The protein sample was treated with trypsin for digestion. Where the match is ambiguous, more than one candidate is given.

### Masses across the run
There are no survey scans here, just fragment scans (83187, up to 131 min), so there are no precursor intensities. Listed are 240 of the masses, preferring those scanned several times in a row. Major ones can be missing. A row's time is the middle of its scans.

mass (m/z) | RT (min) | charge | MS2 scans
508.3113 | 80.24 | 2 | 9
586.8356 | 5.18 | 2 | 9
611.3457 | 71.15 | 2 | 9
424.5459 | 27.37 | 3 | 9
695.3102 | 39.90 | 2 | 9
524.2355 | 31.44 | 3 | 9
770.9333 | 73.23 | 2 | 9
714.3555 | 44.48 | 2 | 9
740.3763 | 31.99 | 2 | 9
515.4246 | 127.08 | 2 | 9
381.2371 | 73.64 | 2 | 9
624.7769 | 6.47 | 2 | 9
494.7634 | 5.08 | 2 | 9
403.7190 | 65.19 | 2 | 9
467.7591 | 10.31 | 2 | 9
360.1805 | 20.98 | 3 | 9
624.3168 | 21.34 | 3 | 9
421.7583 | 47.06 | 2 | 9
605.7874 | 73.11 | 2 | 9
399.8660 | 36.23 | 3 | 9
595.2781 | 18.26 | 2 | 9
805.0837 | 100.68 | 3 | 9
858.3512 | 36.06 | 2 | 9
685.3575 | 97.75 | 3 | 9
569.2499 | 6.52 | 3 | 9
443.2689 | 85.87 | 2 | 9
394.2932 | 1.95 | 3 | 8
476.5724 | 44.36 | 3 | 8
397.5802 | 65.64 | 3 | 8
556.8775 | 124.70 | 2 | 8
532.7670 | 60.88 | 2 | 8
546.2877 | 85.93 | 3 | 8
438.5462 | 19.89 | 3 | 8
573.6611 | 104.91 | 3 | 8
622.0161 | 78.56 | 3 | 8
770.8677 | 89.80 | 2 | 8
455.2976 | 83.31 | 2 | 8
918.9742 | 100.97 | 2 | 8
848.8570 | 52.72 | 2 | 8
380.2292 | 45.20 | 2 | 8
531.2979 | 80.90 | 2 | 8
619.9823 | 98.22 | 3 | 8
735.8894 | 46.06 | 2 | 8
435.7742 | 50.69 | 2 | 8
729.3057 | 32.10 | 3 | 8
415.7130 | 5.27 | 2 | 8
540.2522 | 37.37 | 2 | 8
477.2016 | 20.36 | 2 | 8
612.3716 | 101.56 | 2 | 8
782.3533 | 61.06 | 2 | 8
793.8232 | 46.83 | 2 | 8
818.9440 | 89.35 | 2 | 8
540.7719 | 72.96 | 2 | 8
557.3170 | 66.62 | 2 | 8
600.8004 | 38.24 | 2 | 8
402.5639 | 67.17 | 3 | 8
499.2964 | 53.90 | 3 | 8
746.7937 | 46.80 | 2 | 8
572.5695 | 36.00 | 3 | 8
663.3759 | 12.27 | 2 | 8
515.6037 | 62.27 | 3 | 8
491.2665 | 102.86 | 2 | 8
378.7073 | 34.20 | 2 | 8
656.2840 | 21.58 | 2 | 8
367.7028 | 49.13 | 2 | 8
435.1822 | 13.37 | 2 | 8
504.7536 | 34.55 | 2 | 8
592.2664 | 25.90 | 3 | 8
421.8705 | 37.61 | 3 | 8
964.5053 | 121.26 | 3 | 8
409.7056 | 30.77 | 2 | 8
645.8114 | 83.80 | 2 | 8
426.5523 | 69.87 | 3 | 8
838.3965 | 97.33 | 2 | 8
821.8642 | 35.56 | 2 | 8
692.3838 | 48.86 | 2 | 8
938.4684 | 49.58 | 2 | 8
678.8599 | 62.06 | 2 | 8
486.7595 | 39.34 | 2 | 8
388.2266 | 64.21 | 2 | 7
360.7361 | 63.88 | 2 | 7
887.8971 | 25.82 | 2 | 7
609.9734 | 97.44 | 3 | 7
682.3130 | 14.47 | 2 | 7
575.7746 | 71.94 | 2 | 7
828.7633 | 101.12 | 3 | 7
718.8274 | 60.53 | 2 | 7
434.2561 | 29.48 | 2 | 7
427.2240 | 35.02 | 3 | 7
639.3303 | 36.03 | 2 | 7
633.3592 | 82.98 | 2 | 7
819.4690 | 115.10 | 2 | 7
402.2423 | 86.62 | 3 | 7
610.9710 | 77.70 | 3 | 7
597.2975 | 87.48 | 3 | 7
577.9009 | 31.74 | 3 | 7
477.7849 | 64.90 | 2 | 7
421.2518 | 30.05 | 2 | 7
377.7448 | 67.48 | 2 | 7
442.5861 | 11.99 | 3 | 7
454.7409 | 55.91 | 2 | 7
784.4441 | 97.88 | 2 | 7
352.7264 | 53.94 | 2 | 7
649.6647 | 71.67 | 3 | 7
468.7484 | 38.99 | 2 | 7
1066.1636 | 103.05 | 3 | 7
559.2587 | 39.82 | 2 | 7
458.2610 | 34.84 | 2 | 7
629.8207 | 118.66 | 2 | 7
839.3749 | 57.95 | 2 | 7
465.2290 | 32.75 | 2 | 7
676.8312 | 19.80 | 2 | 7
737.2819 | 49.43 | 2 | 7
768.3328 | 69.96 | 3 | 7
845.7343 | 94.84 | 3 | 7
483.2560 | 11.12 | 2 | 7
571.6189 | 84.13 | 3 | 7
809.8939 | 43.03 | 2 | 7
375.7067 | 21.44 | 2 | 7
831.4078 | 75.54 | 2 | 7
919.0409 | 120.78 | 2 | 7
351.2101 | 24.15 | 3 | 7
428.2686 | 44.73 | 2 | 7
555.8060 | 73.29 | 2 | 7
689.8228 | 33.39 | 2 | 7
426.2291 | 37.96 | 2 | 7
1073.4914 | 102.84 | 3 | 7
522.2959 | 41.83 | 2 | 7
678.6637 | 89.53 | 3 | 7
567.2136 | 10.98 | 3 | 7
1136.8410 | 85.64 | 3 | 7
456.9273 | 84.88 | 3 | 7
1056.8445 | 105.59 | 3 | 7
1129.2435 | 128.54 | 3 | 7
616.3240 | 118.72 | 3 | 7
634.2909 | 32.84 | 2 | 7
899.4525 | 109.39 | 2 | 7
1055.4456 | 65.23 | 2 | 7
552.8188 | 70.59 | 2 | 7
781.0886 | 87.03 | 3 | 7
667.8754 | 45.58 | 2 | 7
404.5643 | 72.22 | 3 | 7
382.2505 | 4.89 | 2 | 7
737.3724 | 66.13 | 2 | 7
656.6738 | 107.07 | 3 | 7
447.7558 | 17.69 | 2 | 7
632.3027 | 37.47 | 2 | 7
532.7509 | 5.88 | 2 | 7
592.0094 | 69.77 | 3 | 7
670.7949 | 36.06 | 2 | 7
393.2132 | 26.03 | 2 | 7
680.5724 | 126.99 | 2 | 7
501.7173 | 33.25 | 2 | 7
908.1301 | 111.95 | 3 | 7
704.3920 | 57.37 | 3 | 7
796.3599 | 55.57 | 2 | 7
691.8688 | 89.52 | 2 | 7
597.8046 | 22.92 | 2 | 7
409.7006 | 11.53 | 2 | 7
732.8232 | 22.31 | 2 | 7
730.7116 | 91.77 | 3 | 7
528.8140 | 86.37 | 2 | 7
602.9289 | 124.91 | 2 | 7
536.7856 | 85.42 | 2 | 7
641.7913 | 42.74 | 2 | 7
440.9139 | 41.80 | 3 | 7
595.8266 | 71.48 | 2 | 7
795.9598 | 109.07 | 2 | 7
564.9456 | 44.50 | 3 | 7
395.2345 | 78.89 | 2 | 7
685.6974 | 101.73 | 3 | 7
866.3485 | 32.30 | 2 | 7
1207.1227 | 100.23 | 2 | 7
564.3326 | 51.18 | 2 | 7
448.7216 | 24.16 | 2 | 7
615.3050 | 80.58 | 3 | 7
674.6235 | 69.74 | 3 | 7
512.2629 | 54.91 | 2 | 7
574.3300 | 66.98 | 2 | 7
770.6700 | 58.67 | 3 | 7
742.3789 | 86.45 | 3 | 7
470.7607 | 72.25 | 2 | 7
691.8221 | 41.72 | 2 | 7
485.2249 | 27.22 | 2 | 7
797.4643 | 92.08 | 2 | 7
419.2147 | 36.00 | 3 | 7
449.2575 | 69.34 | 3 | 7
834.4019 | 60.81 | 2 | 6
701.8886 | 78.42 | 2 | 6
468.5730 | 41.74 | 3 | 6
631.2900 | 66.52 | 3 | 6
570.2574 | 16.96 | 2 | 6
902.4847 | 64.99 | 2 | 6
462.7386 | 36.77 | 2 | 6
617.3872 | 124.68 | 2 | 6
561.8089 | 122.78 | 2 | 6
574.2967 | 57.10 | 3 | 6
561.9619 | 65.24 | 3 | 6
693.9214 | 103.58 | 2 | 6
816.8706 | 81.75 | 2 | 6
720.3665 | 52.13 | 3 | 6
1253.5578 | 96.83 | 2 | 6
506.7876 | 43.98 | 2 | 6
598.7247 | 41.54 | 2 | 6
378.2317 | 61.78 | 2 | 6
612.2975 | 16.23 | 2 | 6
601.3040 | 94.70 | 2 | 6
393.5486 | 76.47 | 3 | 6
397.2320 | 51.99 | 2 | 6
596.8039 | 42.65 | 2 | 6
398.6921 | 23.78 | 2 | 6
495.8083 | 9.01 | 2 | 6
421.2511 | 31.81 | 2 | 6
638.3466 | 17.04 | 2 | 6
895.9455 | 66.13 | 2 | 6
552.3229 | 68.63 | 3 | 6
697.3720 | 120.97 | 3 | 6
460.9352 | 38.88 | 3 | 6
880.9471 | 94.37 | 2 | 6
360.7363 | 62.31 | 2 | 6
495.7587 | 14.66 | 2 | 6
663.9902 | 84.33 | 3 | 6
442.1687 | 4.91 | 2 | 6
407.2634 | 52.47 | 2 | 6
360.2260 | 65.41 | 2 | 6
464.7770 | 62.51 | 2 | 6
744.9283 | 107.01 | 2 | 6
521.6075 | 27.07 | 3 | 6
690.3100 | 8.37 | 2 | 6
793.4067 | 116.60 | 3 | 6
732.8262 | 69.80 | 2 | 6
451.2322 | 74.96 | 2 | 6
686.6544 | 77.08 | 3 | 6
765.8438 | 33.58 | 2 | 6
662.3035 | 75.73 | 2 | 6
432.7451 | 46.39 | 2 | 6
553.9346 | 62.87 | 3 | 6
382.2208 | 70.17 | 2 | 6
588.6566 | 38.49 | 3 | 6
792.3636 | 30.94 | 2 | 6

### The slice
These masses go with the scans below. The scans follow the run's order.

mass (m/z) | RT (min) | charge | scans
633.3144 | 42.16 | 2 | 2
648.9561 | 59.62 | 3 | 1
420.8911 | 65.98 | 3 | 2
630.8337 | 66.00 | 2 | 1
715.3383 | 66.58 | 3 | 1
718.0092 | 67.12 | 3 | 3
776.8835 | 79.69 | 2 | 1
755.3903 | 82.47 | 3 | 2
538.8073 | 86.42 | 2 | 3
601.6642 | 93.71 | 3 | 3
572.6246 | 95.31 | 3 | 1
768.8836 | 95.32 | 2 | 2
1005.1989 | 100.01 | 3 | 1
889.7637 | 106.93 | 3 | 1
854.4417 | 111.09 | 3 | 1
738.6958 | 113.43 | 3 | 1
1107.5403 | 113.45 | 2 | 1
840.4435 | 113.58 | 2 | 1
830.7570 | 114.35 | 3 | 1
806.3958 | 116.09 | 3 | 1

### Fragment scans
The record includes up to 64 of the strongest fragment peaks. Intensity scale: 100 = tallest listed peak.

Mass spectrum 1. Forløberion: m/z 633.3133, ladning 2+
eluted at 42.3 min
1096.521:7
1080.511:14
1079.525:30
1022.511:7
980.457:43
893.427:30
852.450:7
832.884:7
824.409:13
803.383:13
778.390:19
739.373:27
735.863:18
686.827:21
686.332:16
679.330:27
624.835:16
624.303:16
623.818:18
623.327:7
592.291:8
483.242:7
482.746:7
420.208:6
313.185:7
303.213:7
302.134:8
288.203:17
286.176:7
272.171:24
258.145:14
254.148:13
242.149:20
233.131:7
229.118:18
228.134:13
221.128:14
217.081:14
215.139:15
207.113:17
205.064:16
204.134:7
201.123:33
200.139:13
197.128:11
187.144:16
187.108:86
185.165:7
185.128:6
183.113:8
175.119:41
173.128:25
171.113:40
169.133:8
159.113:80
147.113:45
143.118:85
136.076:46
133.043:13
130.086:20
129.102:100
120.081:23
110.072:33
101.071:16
Peak annotations: {"147.113": "y1 +K", "204.134": "y2 +G", "420.208": "y4 +SE", "592.291": "y6 +TA", "679.330": "y7 +S", "778.390": "y8 +V", "893.427": "y9 +D", "980.457": "y10 +S", "1079.525": "y11 +V", "187.108": "b2 +SV", "286.176": "b3 +V", "129.102": "y1-H2O", "130.086": "y1-NH3", "159.113": "a2", "624.303": "prec-H2O^2", "302.134": "int VSD"}
Putative peptide: SVVSDVSTASEGK
Reliability: high

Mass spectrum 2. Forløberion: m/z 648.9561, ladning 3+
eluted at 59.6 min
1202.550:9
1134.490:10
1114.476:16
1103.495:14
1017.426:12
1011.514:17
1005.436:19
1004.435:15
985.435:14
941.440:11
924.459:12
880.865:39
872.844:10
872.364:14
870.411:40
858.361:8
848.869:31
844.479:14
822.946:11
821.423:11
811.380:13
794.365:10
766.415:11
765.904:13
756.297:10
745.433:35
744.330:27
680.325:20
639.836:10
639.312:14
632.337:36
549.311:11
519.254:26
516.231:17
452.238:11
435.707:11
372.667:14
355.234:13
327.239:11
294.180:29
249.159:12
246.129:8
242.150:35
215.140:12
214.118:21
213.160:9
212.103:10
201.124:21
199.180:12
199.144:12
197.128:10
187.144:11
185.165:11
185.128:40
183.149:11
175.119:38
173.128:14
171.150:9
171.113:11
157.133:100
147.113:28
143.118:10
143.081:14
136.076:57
Peak annotations: {"175.119": "y1 +R", "516.231": "y4 +M[Oxidation]GH", "744.330": "y6 +PM", "372.667": "y6^2", "858.361": "y7 +N", "1005.436": "y8 +F", "1134.490": "y9 +E", "880.865": "y14^2", "185.128": "b2 +AI", "811.380": "b7", "452.238": "y4-CH4SO", "680.325": "y6-CH4SO", "941.440": "y8-CH4SO", "848.869": "y14-CH4SO^2", "872.364": "y14-NH3^2", "157.133": "a2"}
Putative peptide: AIC[Carbamidomethyl]ESLHEFNPMM[Oxidation]GHR
Reliability: medium
Lower-ranked matches: AIC[Carbamidomethyl]ESLHEFNPM[Oxidation]MGHR (very low)
Same sequence; the site is what is uncertain.
Looks chimeric with: AAVAEM[Oxidation]KDGDVVLLENTR, 3+, precursor 649.67. Ions: b2 143.081, b3 242.150, y4 519.254, y5 632.337, b10 1004.435, b11 1103.495

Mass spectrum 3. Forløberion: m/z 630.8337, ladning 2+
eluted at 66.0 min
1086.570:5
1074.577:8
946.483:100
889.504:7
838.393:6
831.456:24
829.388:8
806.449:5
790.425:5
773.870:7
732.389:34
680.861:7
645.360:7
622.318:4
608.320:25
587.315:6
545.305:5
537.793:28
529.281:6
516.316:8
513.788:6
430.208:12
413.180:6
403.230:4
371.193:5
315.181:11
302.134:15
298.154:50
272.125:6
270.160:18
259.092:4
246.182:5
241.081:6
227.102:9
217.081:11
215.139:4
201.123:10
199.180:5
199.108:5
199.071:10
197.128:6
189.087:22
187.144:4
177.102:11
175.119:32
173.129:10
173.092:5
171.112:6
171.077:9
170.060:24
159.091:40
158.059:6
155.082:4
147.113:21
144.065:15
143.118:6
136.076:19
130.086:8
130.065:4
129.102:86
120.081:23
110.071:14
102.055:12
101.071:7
Peak annotations: {"175.119": "y1 +R", "403.230": "y3 +ID", "516.316": "y4 +I", "645.360": "y5 +E", "732.389": "y6 +S", "831.456": "y7 +V", "946.483": "y8 +D", "1074.577": "y9 +K", "537.793": "y9^2", "315.181": "b2 +WK", "430.208": "b3 +D", "529.281": "b4 +V", "298.154": "b2-NH3", "413.180": "b3-NH3", "622.318": "prec-NH3^2", "189.087": "int SE-CO", "199.071": "int SE-H2O", "217.081": "int SE", "302.134": "int DVS", "102.055": "Imm-E", "159.091": "Imm-W"}
Putative peptide: WKDVSEIIDR
Reliability: high

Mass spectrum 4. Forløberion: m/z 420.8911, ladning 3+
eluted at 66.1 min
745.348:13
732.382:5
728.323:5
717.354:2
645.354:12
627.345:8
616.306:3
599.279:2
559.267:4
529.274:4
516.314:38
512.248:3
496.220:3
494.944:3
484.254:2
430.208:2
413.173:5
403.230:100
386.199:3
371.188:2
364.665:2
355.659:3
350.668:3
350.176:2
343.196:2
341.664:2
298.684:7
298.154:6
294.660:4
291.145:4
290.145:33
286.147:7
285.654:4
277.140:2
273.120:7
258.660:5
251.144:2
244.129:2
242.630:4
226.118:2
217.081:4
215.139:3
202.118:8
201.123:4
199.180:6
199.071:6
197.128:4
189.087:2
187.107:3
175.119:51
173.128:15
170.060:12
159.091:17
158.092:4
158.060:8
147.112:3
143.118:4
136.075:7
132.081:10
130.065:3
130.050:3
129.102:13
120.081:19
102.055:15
Same neutral mass as scan 3, at another charge and at about the same time. Recurring here: that scan's b3, b4, y1, y3, y4, y5 and y6.
Peak annotations: {"175.119": "y1 +R", "290.145": "y2 +D", "403.230": "y3 +I", "202.118": "y3^2", "516.314": "y4 +I", "258.660": "y4^2", "645.354": "y5 +E", "732.382": "y6 +S", "158.092": "b2^2 +WK", "430.208": "b3 +D", "529.274": "b4 +V", "616.306": "b5 +S", "745.348": "b6 +E", "273.120": "y2-NH3", "386.199": "y3-NH3", "627.345": "y5-H2O", "298.154": "b2-NH3", "512.248": "b4-NH3", "599.279": "b5-NH3", "728.323": "b6-NH3", "364.665": "b6-NH3^2", "717.354": "a6", "187.107": "int VS", "189.087": "int SE-CO", "199.071": "int SE-H2O", "217.081": "int SE", "244.129": "int KD", "343.196": "int KDV", "102.055": "Imm-E", "159.091": "Imm-W"}
Putative peptide: WKDVSEIIDR
Reliability: high

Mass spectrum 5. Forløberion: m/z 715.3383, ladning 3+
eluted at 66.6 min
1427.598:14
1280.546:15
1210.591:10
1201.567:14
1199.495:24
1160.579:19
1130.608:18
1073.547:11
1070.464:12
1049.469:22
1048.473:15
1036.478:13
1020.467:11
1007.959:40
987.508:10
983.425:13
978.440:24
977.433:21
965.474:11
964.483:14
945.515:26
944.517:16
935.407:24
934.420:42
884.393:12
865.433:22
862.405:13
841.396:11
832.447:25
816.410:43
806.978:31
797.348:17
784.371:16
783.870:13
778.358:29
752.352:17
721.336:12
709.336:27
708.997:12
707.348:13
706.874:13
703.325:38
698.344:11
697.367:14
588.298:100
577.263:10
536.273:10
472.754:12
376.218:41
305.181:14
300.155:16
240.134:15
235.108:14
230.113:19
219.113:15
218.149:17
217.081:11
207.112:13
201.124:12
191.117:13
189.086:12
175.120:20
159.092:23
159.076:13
Peak annotations: {"218.149": "y2 +AK", "305.181": "y3 +S", "376.218": "y4 +A", "588.298": "y6 +PD", "703.325": "y7 +D", "816.410": "y8 +L", "944.517": "y9 +K", "472.754": "y9^2", "1073.547": "y10 +E", "1160.579": "y11 +S", "783.870": "y14^2 +GYW", "841.396": "y15^2 +D", "934.420": "y17^2 +GE", "1007.959": "y18^2 +F", "577.263": "b5", "797.348": "b7 +GY", "983.425": "b8 +W", "1070.464": "b9 +S", "1199.495": "b10 +E", "778.358": "b13^2 +KLD", "884.393": "b15^2 +PD", "201.124": "y2-NH3", "708.997": "prec-H2O^3", "709.336": "prec-NH3^3", "159.076": "int AS", "189.086": "int SE-CO", "217.081": "int SE", "230.113": "int ASA", "159.092": "Imm-W", "784.371": "y14^2 iso1", "945.515": "y9 iso1"}
Putative peptide: KFGEDGYWSEKLDPDASAK at M+1
Reliability: high

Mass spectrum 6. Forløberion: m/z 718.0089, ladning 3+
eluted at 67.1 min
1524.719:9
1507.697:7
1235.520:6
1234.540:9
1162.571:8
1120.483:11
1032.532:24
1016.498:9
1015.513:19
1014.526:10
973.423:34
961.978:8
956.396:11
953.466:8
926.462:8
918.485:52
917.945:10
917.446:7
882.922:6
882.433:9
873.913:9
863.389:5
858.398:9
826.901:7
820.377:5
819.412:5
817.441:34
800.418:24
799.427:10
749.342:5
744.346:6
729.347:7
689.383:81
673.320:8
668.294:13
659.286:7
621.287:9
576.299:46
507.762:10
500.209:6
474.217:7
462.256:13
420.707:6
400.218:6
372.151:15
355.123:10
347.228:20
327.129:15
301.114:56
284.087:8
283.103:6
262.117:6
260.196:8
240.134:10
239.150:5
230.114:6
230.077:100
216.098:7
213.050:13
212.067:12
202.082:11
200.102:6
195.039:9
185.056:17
Peak annotations: {"260.196": "y2 +LK", "347.228": "y3 +S", "462.256": "y4 +D", "576.299": "y5 +N", "689.383": "y6 +L", "817.441": "y7 +Q", "918.485": "y8 +T", "1032.532": "y9 +N", "1524.719": "y13", "926.462": "y16^2 +AQK", "961.978": "y17^2 +A", "230.077": "b2 +DN", "301.114": "b3 +A", "372.151": "b4 +A", "500.209": "b5 +Q", "729.347": "b7 +KT", "858.398": "b8 +E", "973.423": "b9 +D", "1120.483": "b10 +F", "1234.540": "b11 +N", "668.294": "b12^2 +T", "799.427": "y7-H2O", "800.418": "y7-NH3", "400.218": "y7-H2O^2", "1014.526": "y9-H2O", "1015.513": "y9-NH3", "507.762": "y9-H2O^2", "1162.571": "y10-NH3", "1507.697": "y13-NH3", "882.433": "y15-NH3^2", "917.446": "y16-H2O^2", "917.945": "y16-NH3^2", "953.466": "y17-NH3^2", "212.067": "b2-H2O", "213.050": "b2-NH3", "283.103": "b3-H2O", "284.087": "b3-NH3", "355.123": "b4-NH3", "956.396": "b9-NH3", "659.286": "b12-H2O^2", "202.082": "a2", "200.102": "int AQ", "216.098": "int NT", "230.114": "int TQ", "262.117": "int FN", "474.217": "int KTED"}
Putative peptide: DNAAQKTEDFNTQLNDSLK
Reliability: high

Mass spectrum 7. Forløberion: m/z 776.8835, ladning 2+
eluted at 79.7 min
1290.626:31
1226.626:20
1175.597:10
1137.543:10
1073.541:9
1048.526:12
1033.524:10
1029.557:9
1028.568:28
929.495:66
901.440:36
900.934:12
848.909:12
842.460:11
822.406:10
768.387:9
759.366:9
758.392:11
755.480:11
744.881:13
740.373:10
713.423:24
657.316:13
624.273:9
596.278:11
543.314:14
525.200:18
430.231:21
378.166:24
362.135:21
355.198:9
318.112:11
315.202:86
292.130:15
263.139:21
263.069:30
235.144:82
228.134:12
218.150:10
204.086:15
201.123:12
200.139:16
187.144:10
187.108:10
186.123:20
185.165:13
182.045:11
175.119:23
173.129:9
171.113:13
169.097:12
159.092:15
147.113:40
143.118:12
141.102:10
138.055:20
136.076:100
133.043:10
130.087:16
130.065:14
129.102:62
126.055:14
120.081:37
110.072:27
Peak annotations: {"147.113": "y1 +K", "218.150": "y2 +A", "315.202": "y3 +P", "430.231": "y4 +D", "543.314": "y5 +L", "713.423": "y7 +GI", "842.460": "y8 +E", "929.495": "y9 +S", "1028.568": "y10 +V", "1175.597": "y11 +M[Oxidation]", "1290.626": "y12 +D", "263.139": "b2 +YV", "378.166": "b3 +D", "525.200": "b4 +M[Oxidation]", "624.273": "b5 +V", "129.102": "y1-H2O", "130.087": "y1-NH3", "200.139": "y2-H2O", "201.123": "y2-NH3", "1226.626": "y12-CH4SO", "235.144": "a2", "596.278": "a5", "744.881": "prec-CH4SO^2", "141.102": "int PA-CO", "143.118": "int GI-CO", "169.097": "int PA", "171.113": "int GI", "187.108": "int VS", "263.069": "int DM[Oxidation]", "136.076": "Imm-Y"}
Putative peptide: YVDM[Oxidation]VSEGILDPAK
Reliability: high

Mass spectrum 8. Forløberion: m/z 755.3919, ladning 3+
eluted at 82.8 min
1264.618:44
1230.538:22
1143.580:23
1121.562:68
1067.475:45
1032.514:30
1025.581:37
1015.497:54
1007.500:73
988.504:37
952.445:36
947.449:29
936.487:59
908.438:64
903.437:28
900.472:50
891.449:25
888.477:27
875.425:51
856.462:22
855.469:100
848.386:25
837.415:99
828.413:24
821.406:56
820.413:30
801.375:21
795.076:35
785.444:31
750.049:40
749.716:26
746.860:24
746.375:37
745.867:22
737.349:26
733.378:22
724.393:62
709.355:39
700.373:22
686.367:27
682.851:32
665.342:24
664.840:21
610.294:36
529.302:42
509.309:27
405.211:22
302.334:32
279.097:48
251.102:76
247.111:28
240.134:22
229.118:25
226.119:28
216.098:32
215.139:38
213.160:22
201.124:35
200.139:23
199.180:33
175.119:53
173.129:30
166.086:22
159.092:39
Peak annotations: {"175.119": "y1 +R", "785.444": "b6", "900.472": "b7 +D", "1015.497": "b8 +D", "1143.580": "b9 +K", "664.840": "b11^2 +GQ", "159.092": "Imm-W", "665.342": "b11^2 iso1"}
Putative peptide: FRVPWVDDKGQVQVN[Deamidated]VGYR at M+1
Reliability: low
Lower-ranked matches: FRVPWVDDKGQVQ[Deamidated]VNVGYR at M+1 (very low); FRVPWVDDKGQVQVNVGYR at M+2 (very low)
The extra dalton could be deamidation or an isotope peak.

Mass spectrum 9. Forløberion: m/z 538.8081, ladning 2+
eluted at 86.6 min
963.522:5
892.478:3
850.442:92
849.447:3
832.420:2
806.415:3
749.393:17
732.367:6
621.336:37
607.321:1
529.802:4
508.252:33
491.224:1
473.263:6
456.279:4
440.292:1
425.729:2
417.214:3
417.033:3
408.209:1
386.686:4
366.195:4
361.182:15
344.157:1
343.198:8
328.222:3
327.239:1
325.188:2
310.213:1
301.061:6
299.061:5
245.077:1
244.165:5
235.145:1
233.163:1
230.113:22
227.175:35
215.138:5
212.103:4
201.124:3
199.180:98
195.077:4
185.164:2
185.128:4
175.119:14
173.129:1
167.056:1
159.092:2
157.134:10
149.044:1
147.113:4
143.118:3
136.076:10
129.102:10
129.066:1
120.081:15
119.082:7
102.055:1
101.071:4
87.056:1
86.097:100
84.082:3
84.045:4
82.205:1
Peak annotations: no assignments
Putative peptide: no peptide assigned

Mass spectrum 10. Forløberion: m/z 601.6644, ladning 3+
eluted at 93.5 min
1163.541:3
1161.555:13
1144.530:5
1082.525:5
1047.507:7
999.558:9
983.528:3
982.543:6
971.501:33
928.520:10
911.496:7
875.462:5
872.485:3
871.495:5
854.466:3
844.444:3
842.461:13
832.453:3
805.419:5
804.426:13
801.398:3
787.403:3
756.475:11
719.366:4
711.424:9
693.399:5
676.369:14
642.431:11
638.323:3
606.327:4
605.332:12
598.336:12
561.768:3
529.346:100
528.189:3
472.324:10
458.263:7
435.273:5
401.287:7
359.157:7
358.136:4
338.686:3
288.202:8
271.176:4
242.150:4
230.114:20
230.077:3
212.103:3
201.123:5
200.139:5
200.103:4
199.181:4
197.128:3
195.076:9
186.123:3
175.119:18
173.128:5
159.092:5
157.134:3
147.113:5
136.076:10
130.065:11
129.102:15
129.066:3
Peak annotations: {"175.119": "y1 +R", "288.202": "y2 +L", "605.332": "y5 +SET", "676.369": "y6 +A", "338.686": "y6^2", "804.426": "y7 +Q", "242.150": "b2 +LQ", "999.558": "b8", "271.176": "y2-NH3", "186.123": "y3-H2O^2", "787.403": "y7-NH3", "982.543": "b8-NH3"}
Putative peptide: LQIQFQQLQASETLR
Reliability: fairly high

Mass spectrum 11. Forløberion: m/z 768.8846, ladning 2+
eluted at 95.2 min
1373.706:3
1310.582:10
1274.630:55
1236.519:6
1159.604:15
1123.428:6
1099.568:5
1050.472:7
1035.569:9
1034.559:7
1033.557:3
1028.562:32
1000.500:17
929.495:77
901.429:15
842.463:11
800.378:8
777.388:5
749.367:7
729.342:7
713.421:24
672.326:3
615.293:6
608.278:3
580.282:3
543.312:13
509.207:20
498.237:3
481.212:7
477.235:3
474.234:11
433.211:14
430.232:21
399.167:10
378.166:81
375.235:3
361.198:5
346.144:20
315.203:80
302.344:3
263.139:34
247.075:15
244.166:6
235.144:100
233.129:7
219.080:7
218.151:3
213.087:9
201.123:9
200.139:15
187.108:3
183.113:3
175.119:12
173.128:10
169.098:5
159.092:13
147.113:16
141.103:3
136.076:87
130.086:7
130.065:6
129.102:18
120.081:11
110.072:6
Against scan 7, the neutral mass is about 16.00 Da lighter. Recurring here: that scan's y2, y3, y4, y5, y7, y8, y9 and y10. Shifted by that mass: scan 7's b4 to 509.207, b5 to 608.278, y11 to 1159.604, y12 to 1274.630.
Peak annotations: {"147.113": "y1 +K", "218.151": "y2 +A", "315.203": "y3 +P", "430.232": "y4 +D", "543.312": "y5 +L", "713.421": "y7 +GI", "842.463": "y8 +E", "929.495": "y9 +S", "1028.562": "y10 +V", "1159.604": "y11 +M", "1274.630": "y12 +D", "1373.706": "y13 +V", "263.139": "b2 +YV", "378.166": "b3 +D", "509.207": "b4 +M", "608.278": "b5 +V", "129.102": "y1-H2O", "130.086": "y1-NH3", "200.139": "y2-H2O", "201.123": "y2-NH3", "235.144": "a2", "481.212": "a4", "580.282": "a5", "141.103": "int PA-CO", "169.098": "int PA", "187.108": "int VS", "213.087": "int DP", "219.080": "int DM-CO", "247.075": "int DM", "346.144": "int VDM", "136.076": "Imm-Y"}
Putative peptide: YVDMVSEGILDPAK
Reliability: high

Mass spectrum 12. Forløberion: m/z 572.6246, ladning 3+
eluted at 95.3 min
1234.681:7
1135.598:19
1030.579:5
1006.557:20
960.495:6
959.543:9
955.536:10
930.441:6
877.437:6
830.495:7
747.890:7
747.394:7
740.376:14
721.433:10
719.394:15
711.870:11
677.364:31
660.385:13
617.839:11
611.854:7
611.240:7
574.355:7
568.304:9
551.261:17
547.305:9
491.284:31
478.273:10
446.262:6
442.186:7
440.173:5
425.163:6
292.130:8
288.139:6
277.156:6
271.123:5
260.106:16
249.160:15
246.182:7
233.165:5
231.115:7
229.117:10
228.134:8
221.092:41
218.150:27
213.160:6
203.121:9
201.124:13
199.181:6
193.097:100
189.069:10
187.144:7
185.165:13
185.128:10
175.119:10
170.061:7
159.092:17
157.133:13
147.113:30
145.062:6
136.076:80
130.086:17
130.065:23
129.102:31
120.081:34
Peak annotations: {"147.113": "y1 +K", "218.150": "y2 +A", "446.262": "y4 +LD", "574.355": "y5 +K", "721.433": "y6 +F", "1006.557": "y9 +GDI", "1135.598": "y10 +E", "568.304": "y10^2", "1234.681": "y11 +V", "617.839": "y11^2", "711.870": "y13^2 +GM", "747.394": "y14^2 +A", "221.092": "b2 +GY", "292.130": "b3 +A", "129.102": "y1-H2O", "130.086": "y1-NH3", "201.124": "y2-NH3", "193.097": "a2", "189.069": "int GM", "203.121": "int MV-CO", "229.117": "int VE", "231.115": "int MV", "260.106": "int AGM", "288.139": "int GMV", "120.081": "Imm-F", "136.076": "Imm-Y", "747.890": "y14^2 iso1"}
Putative peptide: GYAGMVEGDIFKLDAK at M+2
Reliability: high

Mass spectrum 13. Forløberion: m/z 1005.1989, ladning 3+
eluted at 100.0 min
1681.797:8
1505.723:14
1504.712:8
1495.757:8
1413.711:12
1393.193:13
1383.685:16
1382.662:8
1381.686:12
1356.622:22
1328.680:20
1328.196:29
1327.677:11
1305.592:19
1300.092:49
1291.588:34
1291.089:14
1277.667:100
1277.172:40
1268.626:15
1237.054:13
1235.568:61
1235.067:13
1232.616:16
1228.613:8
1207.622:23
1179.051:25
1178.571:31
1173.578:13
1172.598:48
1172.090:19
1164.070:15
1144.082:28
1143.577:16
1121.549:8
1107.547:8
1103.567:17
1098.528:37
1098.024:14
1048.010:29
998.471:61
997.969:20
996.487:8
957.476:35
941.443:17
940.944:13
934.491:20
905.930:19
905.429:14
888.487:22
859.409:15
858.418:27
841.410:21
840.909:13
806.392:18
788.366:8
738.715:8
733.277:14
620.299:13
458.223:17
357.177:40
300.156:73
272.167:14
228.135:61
Peak annotations: {"858.418": "y8", "957.476": "y9 +V", "1413.711": "y13", "1143.577": "y22^2", "1172.090": "y23^2 +G", "1277.172": "y25^2 +PI", "1327.677": "y26^2 +T", "228.135": "b2 +NL", "357.177": "b3 +E", "458.223": "b4 +T", "1268.626": "y25-NH3^2", "1383.685": "y27-NH3^2", "1103.567": "b22-H2O^2", "1228.613": "b24-H2O^2", "1144.082": "y22^2 iso1", "1172.598": "y23^2 iso1", "1277.667": "y25^2 iso1"}
Putative peptide: NLETPIGPAAGPHTQLTQNIVASYYAGAR at M+3
Reliability: medium

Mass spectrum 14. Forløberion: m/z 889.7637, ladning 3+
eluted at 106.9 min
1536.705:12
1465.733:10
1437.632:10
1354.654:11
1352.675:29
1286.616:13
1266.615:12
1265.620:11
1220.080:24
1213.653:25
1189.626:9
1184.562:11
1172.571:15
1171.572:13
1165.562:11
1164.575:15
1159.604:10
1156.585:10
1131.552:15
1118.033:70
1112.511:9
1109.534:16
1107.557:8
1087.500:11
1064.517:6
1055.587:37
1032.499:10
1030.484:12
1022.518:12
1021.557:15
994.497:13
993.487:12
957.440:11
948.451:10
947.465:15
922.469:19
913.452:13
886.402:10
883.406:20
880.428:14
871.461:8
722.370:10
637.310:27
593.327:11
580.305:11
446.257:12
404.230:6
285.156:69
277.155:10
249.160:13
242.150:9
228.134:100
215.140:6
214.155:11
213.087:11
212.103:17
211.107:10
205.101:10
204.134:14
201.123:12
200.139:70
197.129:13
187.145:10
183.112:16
Peak annotations: {"204.134": "y2 +GK", "446.257": "y4 +LE", "593.327": "y5 +F", "722.370": "y6 +E", "1107.557": "y11", "1164.575": "y12 +G", "1265.620": "y13 +T", "1352.675": "y14 +S", "1465.733": "y15 +I", "947.465": "y19^2", "1118.033": "y22^2 +PED", "1220.080": "y24^2 +GF", "228.134": "b2 +NL", "285.156": "b3 +G", "1109.534": "y22-NH3^2", "211.107": "b2-NH3", "200.139": "a2", "183.112": "int IS-H2O", "201.123": "int IS", "1266.615": "y13 iso1"}
Putative peptide: NLGFPEDGFSHISTGGGASLEFLEGK at M+1
Reliability: high

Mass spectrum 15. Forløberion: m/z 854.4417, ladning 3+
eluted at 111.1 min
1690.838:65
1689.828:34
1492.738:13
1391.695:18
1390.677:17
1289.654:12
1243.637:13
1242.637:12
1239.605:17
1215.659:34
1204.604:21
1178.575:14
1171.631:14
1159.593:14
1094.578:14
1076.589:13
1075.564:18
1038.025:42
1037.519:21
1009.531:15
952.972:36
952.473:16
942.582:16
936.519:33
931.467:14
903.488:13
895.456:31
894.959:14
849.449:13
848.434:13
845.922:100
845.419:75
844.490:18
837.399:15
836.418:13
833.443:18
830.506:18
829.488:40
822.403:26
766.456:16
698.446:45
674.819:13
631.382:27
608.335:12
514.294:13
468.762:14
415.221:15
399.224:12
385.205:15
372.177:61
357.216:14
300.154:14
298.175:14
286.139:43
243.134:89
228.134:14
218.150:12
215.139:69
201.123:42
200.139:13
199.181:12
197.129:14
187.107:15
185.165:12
Peak annotations: {"218.150": "y2 +AK", "631.382": "y6", "833.443": "y8 +SD", "1075.564": "y10 +EL", "1204.604": "y11 +E", "1390.677": "y12 +W", "1689.828": "y15 +PTT", "845.419": "y15^2", "894.959": "y16^2 +V", "952.473": "y17^2 +D", "1037.519": "y19^2 +GI", "243.134": "b2 +LE", "372.177": "b3 +E", "200.139": "y2-H2O", "201.123": "y2-NH3", "836.418": "y15-H2O^2", "215.139": "a2", "286.139": "int GID", "298.175": "int VPT", "300.154": "int ELG", "385.205": "int GIDV", "399.224": "int LGID", "845.922": "y15^2 iso1", "895.456": "y16^2 iso1", "952.972": "y17^2 iso1", "1038.025": "y19^2 iso1", "1690.838": "y15 iso1"}
Putative peptide: LEELGIDVPTTWEELSDAVDKAK at M+3
Reliability: high

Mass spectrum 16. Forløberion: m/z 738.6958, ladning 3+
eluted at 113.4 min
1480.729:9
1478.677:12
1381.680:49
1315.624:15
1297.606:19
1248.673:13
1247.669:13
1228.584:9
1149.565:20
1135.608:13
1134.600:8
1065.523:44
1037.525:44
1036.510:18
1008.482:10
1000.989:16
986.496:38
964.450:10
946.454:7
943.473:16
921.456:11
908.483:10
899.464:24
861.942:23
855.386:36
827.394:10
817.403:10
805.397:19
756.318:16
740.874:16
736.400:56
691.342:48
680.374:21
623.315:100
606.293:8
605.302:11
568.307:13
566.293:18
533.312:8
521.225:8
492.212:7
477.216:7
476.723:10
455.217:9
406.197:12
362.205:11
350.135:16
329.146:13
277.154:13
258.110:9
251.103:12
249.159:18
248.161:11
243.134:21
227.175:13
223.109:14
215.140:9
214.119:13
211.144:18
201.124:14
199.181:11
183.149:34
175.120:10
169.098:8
Peak annotations: no assignments
Putative peptide: no reliable match

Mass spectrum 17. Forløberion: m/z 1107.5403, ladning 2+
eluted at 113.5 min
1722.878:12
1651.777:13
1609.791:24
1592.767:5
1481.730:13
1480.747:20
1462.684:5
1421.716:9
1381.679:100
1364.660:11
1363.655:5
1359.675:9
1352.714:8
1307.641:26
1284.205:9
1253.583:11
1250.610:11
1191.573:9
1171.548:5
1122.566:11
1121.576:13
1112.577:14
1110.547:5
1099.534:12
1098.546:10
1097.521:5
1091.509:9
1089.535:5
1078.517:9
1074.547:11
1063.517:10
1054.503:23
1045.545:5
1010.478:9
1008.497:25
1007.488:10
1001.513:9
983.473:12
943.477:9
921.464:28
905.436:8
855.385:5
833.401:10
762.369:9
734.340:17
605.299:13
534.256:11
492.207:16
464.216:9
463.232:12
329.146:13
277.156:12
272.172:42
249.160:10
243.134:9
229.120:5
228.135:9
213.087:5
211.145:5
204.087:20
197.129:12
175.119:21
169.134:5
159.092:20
Peak annotations: no assignments
Putative peptide: unassigned

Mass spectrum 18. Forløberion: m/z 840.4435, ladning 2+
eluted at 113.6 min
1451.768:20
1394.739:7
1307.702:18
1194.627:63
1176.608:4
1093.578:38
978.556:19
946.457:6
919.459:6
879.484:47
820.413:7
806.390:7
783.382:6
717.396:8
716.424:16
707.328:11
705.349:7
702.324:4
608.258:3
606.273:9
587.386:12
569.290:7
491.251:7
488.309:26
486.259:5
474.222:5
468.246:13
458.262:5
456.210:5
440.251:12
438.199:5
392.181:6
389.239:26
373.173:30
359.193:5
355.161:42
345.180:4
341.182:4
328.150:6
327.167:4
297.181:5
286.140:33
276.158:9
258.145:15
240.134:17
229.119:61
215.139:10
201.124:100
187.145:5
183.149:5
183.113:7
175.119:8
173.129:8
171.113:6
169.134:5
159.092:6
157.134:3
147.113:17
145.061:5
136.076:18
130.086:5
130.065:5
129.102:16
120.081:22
Peak annotations: {"147.113": "y1 +K", "276.158": "y2 +E", "389.239": "y3 +L", "488.309": "y4 +V", "587.386": "y5 +V", "716.424": "y6 +E", "879.484": "y7 +Y", "440.251": "y7^2", "978.556": "y8 +V", "1093.578": "y9 +D", "1194.627": "y10 +T", "1307.702": "y11 +L", "1394.739": "y12 +S", "1451.768": "y13 +G", "229.119": "b2 +DL", "286.140": "b3 +G", "373.173": "b4 +S", "486.259": "b5 +L", "702.324": "b7 +TD", "129.102": "y1-H2O", "130.086": "y1-NH3", "1176.608": "y10-H2O", "355.161": "b4-H2O", "468.246": "b5-H2O", "569.290": "b6-H2O", "783.382": "b8-H2O", "946.457": "b9-H2O", "201.124": "a2", "258.145": "a3", "345.180": "a4", "458.262": "a5", "145.061": "int GS", "171.113": "int LG", "187.145": "int LT-CO", "215.139": "int LT", "359.193": "int GSLT", "392.181": "int VYE", "491.251": "int VYEV", "136.076": "Imm-Y"}
Putative peptide: DLGSLTDVYEVVLEK
Reliability: high

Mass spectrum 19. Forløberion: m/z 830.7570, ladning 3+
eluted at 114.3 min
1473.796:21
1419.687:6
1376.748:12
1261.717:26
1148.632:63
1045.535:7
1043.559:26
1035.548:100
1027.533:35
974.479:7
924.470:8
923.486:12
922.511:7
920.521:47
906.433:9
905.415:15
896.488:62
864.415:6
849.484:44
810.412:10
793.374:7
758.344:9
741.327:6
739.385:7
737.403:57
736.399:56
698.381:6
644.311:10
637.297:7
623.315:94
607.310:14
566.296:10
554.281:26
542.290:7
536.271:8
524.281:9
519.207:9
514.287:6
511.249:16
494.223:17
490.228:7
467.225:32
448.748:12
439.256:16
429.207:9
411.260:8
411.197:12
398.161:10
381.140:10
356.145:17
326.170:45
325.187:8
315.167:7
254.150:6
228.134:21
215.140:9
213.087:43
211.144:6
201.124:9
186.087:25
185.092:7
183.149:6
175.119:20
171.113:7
Peak annotations: {"698.381": "y5", "896.488": "y7 +PT", "448.748": "y7^2", "1043.559": "y8 +F", "1419.687": "y11 +DNF", "974.479": "y16^2", "228.134": "b2 +VQ", "429.207": "b4 +NS", "542.290": "b5 +I", "923.486": "b9", "644.311": "y10-NH3^2", "411.197": "b4-H2O", "524.281": "b5-H2O"}
Putative peptide: VQNSIPLNGFDNFFPTYQFLK at M+1
Reliability: fairly high

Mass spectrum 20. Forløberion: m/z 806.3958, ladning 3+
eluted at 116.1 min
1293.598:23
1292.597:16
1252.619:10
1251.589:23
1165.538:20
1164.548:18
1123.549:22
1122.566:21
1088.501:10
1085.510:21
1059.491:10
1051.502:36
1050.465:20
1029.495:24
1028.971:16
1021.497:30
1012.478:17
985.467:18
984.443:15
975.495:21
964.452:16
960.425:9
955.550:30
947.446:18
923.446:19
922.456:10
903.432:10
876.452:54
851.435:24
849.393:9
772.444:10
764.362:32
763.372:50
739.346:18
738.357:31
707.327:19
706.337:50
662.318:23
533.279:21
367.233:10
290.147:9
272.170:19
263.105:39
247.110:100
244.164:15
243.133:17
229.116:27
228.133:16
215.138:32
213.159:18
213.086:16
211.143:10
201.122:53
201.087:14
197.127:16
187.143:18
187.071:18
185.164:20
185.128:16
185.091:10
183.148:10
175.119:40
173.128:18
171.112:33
Peak annotations: no assignments
Putative peptide: unassigned

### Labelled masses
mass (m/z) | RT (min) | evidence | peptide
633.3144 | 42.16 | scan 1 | SVVSDVSTASEGK
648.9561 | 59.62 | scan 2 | AIC[Carbamidomethyl]ESLHEFNPMM[Oxidation]GHR (site uncertain)
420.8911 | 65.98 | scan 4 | WKDVSEIIDR
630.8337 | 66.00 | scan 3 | WKDVSEIIDR
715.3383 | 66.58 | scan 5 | KFGEDGYWSEKLDPDASAK at M+1
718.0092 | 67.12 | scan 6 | DNAAQKTEDFNTQLNDSLK
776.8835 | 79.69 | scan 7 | YVDM[Oxidation]VSEGILDPAK
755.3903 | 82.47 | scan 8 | FRVPWVDDKGQVQVN[Deamidated]VGYR at M+1 (only a guess)
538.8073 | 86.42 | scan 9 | no label
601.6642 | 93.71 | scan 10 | LQIQFQQLQASETLR
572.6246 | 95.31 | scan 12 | GYAGMVEGDIFKLDAK at M+2
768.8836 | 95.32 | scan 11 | YVDMVSEGILDPAK
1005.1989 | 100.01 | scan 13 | NLETPIGPAAGPHTQLTQNIVASYYAGAR at M+3 (uncertain)
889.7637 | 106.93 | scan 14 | NLGFPEDGFSHISTGGGASLEFLEGK at M+1
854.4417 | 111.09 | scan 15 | LEELGIDVPTTWEELSDAVDKAK at M+3
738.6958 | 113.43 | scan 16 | no label
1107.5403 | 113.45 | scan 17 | no label
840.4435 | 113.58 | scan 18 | DLGSLTDVYEVVLEK
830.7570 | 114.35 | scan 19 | VQNSIPLNGFDNFFPTYQFLK at M+1
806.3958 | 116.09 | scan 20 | no label